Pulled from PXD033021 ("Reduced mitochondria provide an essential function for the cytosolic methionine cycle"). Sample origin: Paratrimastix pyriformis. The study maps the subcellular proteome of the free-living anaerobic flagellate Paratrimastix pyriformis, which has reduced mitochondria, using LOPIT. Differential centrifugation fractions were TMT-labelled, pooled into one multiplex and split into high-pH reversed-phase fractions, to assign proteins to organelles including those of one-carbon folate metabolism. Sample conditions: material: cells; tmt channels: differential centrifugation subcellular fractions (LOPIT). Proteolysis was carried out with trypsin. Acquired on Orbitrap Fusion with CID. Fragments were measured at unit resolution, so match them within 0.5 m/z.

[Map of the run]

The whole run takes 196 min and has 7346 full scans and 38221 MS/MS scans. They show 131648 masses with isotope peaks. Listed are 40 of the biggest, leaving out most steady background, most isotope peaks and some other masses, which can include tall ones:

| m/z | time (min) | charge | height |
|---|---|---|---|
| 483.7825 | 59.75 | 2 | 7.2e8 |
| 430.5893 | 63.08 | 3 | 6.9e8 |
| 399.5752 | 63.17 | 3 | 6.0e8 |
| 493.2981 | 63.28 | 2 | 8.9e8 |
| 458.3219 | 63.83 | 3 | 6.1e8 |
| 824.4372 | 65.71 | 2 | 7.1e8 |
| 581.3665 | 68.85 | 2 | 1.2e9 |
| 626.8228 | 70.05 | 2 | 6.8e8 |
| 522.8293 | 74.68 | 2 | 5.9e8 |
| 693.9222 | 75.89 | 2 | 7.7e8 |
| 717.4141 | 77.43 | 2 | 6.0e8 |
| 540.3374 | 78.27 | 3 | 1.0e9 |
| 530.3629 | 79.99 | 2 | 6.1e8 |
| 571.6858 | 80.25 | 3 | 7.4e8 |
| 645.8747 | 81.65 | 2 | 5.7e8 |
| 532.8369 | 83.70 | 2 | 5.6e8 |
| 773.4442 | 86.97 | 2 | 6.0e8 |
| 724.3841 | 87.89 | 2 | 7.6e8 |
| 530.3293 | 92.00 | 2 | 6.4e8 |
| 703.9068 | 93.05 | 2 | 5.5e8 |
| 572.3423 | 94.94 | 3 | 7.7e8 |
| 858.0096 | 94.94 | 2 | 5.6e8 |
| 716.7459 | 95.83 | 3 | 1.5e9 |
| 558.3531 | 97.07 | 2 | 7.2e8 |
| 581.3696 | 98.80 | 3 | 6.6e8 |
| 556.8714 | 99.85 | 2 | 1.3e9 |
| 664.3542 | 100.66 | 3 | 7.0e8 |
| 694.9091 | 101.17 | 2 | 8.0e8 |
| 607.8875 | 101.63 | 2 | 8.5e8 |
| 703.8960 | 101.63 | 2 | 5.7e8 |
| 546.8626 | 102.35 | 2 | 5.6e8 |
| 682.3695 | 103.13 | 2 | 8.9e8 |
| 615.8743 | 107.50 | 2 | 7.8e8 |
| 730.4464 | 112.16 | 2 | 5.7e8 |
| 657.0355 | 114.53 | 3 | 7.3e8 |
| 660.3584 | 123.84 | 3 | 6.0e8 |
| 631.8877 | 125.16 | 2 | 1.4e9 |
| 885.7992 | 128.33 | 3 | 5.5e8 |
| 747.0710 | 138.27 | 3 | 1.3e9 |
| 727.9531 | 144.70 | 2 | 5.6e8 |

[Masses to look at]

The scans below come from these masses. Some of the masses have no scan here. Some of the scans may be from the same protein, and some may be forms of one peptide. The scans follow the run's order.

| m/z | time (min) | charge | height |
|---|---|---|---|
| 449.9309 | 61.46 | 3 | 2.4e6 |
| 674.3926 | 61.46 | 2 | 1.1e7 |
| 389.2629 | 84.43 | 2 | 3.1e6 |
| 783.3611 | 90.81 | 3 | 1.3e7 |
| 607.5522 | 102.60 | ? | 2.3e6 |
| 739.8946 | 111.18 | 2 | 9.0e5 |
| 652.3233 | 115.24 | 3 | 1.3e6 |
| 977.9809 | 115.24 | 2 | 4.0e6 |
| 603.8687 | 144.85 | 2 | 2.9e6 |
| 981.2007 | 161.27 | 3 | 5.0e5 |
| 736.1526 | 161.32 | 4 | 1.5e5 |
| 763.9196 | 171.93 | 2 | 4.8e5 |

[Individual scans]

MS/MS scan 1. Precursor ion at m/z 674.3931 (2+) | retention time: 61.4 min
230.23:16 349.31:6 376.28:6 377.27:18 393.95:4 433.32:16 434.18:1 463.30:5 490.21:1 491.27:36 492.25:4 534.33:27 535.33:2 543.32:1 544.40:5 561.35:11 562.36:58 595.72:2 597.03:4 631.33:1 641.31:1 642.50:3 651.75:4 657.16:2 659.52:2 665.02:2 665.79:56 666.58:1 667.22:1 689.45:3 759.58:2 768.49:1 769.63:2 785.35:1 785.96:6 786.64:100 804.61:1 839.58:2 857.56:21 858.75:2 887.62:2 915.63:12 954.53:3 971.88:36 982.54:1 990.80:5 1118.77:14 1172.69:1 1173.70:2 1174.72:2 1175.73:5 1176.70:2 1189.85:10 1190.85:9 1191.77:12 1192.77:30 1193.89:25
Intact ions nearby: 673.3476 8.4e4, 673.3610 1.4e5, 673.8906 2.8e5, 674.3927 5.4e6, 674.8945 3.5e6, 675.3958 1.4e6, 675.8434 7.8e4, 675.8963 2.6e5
Fragment matches:
349.31,a_1
376.28,y_1
377.27,b_1
393.95,y_5²⁺
433.32,y_2
434.18,y_2+i
463.30,a_2
491.27,b_2
492.25,b_2+i
534.33,a_3
561.35,y_3
562.36,b_3
642.50,b_4-NH3
659.52,b_4
665.79,prec-H2O²⁺
689.45,y_4
786.64,y_5
857.56,y_6
858.75,y_6+i
887.62,a_6
915.63,b_6
Candidate: [TMT6plex]-FNAPQQGK[TMT6plex] (prob. 99%)
Source protein: Obg-like ATPase 1 (PAPYR_10130, A0ABQ8U9G6)

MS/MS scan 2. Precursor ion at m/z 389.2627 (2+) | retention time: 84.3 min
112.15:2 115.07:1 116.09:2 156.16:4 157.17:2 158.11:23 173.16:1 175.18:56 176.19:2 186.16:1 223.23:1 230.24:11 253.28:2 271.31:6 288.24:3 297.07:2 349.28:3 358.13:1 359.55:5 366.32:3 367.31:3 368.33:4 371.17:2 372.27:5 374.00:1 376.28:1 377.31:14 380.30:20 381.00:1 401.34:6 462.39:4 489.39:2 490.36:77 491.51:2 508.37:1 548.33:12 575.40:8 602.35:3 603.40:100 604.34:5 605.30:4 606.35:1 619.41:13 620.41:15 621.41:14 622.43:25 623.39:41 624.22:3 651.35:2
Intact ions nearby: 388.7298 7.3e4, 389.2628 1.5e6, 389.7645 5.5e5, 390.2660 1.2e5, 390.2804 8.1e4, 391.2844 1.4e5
Fragment matches: none made
Candidate: unassigned

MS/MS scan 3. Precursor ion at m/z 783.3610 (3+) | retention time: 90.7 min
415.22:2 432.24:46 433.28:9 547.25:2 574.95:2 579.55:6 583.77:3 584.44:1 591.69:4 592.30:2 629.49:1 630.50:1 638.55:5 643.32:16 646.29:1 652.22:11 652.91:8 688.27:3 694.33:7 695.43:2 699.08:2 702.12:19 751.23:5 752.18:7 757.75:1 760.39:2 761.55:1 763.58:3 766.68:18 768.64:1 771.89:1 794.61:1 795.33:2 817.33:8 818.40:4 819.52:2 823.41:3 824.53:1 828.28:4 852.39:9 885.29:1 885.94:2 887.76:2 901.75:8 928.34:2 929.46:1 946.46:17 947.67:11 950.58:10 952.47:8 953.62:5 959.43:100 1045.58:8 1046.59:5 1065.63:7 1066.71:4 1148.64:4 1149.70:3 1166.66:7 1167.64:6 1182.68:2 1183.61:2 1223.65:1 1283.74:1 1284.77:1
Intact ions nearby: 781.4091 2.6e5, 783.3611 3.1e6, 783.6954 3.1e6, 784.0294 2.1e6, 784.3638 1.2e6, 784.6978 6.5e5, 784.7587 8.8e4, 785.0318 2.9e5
Fragment matches:
415.22,y_3-NH3
432.24,y_3
433.28,y_3+i
547.25,y_4
591.69,y_10²⁺
643.32,b_9-H2O²⁺
652.22,b_9²⁺
694.33,b_4
695.43,b_4+i
702.12,b_10²⁺
763.58,y_13²⁺
766.68,b_11²⁺
817.33,y_7
818.40,y_7+i
823.41,b_5
824.53,b_5+i
901.75,b_14²⁺
946.46,y_8
952.47,b_6
953.62,b_6+i
959.43,b_15²⁺
1045.58,y_9
1046.59,y_9+i
1065.63,b_7
1066.71,b_7+i
1148.64,b_8-H2O
1149.70,b_8-H2O+i
1166.66,b_8
1167.64,b_8+i
1182.68,y_10
1183.61,y_10+i
Candidate: [TMT6plex]-SFDDEEITHVEGNVDPC[Carbamidomethyl]R (prob. 99%)
Source protein: Obg-like ATPase 1 (PAPYR_10130, A0ABQ8U9G6)

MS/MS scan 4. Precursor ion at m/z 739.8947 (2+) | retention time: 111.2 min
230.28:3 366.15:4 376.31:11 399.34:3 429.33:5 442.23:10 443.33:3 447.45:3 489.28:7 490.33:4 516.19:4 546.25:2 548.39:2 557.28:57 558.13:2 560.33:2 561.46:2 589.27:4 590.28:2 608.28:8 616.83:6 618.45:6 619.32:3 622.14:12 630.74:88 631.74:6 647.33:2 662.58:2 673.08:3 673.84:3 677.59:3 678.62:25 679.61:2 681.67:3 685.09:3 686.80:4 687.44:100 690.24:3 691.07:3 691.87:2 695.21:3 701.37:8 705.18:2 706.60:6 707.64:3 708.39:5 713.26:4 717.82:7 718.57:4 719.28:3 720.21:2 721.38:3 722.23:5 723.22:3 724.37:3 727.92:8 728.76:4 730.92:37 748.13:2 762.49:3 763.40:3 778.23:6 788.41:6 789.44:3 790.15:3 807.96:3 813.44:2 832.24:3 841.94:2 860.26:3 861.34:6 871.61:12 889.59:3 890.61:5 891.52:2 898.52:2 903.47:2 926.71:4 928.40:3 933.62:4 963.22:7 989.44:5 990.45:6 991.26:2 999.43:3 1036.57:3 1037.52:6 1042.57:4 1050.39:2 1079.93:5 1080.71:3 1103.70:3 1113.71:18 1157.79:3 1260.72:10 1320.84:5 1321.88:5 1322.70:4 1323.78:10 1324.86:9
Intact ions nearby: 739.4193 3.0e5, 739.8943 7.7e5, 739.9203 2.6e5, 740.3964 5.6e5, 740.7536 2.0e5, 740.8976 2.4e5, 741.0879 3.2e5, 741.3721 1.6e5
Fragment matches:
366.15,y_3
429.33,b_3
516.19,b_4
608.28,y_6
701.37,b_6
721.38,y_7
730.92,prec-H2O²⁺
871.61,b_8
928.40,b_9
1042.57,b_10
1113.71,b_11
1260.72,b_12
Candidate: [TMT6plex]-GAASGQGLGNAFLS (prob. 90%)
Source protein: Obg-like ATPase 1 (PAPYR_10130, A0ABQ8U9G6)

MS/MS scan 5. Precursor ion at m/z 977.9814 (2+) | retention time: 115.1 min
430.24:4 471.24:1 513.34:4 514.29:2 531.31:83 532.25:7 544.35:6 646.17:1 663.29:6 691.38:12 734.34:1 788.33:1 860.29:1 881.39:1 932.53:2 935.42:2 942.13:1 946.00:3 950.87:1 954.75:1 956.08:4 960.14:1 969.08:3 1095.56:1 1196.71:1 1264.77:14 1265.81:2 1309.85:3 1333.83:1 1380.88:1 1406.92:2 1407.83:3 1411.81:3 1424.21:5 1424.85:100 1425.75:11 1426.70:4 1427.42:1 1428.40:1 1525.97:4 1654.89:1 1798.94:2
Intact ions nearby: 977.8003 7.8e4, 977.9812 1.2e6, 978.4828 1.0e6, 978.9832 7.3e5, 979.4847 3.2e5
Fragment matches:
430.24,b_2
513.34,y_5-H2O
531.31,y_5
532.25,y_5+i
544.35,b_3
663.29,a_4
691.38,b_4
969.08,prec-H2O²⁺
1095.56,b_7
1196.71,b_8
1264.77,y_11
1265.81,y_11+i
1309.85,b_9
1407.83,b_10-NH3
1411.81,y_12
1424.85,b_10
1425.75,b_10+i
1525.97,y_13
Candidate: [TMT6plex]-AENFPFC[Carbamidomethyl]TIDPSTAR (prob. 99%)
Source protein: Obg-like ATPase 1 (PAPYR_10130, A0ABQ8U9G6)

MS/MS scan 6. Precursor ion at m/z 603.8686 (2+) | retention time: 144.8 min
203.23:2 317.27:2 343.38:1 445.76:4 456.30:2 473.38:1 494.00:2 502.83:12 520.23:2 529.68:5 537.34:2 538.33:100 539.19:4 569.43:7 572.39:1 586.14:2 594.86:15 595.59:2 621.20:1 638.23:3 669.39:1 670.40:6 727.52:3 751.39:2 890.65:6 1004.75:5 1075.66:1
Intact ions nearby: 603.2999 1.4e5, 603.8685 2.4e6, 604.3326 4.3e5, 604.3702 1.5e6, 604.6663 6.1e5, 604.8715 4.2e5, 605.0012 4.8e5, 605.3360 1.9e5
Fragment matches:
203.23,y_2
317.27,y_3
456.30,b_2
569.43,b_3
594.86,prec-H2O²⁺
638.23,y_6
670.40,b_4
727.52,b_5
890.65,b_6
1004.75,b_7
1075.66,b_8
Candidate: [TMT6plex]-IILTGYNAL (prob. 99%)
Source protein: Obg-like ATPase 1 (PAPYR_10130, A0ABQ8U9G6)

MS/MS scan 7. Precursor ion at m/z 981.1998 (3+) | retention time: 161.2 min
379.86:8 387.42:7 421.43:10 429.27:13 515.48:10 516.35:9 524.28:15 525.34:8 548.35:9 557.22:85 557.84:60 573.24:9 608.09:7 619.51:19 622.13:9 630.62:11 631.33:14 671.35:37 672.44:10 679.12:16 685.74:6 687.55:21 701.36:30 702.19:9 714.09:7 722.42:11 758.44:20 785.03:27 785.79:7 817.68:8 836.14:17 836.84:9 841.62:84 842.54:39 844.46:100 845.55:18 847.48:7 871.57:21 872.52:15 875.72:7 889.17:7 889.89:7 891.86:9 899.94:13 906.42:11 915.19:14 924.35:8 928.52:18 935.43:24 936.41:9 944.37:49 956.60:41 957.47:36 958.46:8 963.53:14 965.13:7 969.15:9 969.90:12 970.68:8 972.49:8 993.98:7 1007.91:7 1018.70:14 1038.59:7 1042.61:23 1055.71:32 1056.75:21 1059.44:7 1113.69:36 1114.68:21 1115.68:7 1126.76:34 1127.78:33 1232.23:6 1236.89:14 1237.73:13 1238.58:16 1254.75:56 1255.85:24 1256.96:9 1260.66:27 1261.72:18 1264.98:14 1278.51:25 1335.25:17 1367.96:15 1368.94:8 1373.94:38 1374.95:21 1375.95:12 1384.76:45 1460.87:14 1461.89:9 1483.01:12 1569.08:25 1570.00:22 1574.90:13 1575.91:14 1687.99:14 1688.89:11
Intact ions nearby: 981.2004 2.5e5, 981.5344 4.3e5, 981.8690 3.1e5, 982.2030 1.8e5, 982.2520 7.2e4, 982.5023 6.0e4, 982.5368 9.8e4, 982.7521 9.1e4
Compared with scan 4, the neutral mass is about 1462.80 Da heavier. Shared peaks include that scan's b_3, b_6, b_8, b_9, b_10, b_11 and b_12.
Fragment matches:
387.42,y_3
421.43,y_7²⁺
429.27,b_3
524.28,y_4
671.35,y_5
672.44,y_5+i
687.55,b_13²⁺
701.36,b_6
702.19,b_6+i
758.44,b_7
785.03,y_14²⁺
841.62,y_7
842.54,y_7+i
844.46,b_16²⁺
871.57,b_8
872.52,b_8+i
915.19,y_16²⁺
928.52,b_9
944.37,b_18²⁺
956.60,y_8
1007.91,y_18²⁺
1038.59,y_9-NH3
1042.61,b_10
1055.71,y_9
1056.75,y_9+i
1113.69,b_11
1114.68,b_11+i
1126.76,y_10
1254.75,y_11
1255.85,y_11+i
1260.66,b_12
1261.72,b_12+i
1278.51,b_24²⁺
1367.96,y_12
1368.94,y_12+i
1373.94,b_13
1374.95,b_13+i
1460.87,b_14
1461.89,b_14+i
1574.90,b_15
1575.91,b_15+i
1687.99,b_16
1688.89,b_16+i
Candidate: [TMT6plex]-GAASGQGLGNAFLSNIQAVDGIFHLVR (prob. 99%)
Source protein: Obg-like ATPase 1 (PAPYR_10130, A0ABQ8U9G6)

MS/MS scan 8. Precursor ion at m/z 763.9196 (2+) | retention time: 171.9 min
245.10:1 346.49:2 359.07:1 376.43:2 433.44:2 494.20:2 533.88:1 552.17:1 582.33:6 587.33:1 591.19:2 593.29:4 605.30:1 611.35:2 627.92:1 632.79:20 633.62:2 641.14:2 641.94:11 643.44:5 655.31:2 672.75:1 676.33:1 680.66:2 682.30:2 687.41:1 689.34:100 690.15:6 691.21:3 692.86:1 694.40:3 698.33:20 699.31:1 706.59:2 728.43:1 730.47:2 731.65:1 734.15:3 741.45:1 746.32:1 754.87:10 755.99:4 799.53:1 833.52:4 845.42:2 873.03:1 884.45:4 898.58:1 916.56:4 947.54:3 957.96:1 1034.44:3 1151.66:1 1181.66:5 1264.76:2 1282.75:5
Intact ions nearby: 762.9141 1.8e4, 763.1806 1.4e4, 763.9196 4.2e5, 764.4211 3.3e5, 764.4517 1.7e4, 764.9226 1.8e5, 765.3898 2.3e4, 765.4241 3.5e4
Fragment matches:
694.40,y_6
754.87,prec-H2O²⁺
833.52,b_5
947.54,b_6
1034.44,b_7
1181.66,b_8
1264.76,b_9-H2O
1282.75,b_9
Candidate: [TMT6plex]-EVEFVNSFTLL (prob. 90%)
Source protein: Obg-like ATPase 1 (PAPYR_10130, A0ABQ8U9G6)

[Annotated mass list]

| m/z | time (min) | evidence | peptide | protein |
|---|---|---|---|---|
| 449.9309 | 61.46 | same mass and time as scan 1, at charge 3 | [TMT6plex]-FNAPQQGK[TMT6plex] | Obg-like ATPase 1 (A0ABQ8U9G6) |
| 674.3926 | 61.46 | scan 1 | [TMT6plex]-FNAPQQGK[TMT6plex] | Obg-like ATPase 1 (A0ABQ8U9G6) |
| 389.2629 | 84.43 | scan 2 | unknown | - |
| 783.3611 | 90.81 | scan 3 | [TMT6plex]-SFDDEEITHVEGNVDPC[Carbamidomethyl]R | Obg-like ATPase 1 (A0ABQ8U9G6) |
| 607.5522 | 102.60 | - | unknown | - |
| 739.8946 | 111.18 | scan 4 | [TMT6plex]-GAASGQGLGNAFLS | Obg-like ATPase 1 (A0ABQ8U9G6) |
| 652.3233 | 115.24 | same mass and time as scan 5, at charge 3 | [TMT6plex]-AENFPFC[Carbamidomethyl]TIDPSTAR | Obg-like ATPase 1 (A0ABQ8U9G6) |
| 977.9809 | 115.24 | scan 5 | [TMT6plex]-AENFPFC[Carbamidomethyl]TIDPSTAR | Obg-like ATPase 1 (A0ABQ8U9G6) |
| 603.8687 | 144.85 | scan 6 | [TMT6plex]-IILTGYNAL | Obg-like ATPase 1 (A0ABQ8U9G6) |
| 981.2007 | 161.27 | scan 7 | [TMT6plex]-GAASGQGLGNAFLSNIQAVDGIFHLVR | Obg-like ATPase 1 (A0ABQ8U9G6) |
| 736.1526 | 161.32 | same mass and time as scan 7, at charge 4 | [TMT6plex]-GAASGQGLGNAFLSNIQAVDGIFHLVR | Obg-like ATPase 1 (A0ABQ8U9G6) |
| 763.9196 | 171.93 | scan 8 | [TMT6plex]-EVEFVNSFTLL | Obg-like ATPase 1 (A0ABQ8U9G6) |

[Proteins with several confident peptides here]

- Scans 1, 3, 4, 5, 6, 7 and 8: 7 peptides of Obg-like ATPase 1 (PAPYR_10130, A0ABQ8U9G6). These scans cover residues 67-81, 117-161, 226-236, 312-320 and 404-411 of its 413 residues.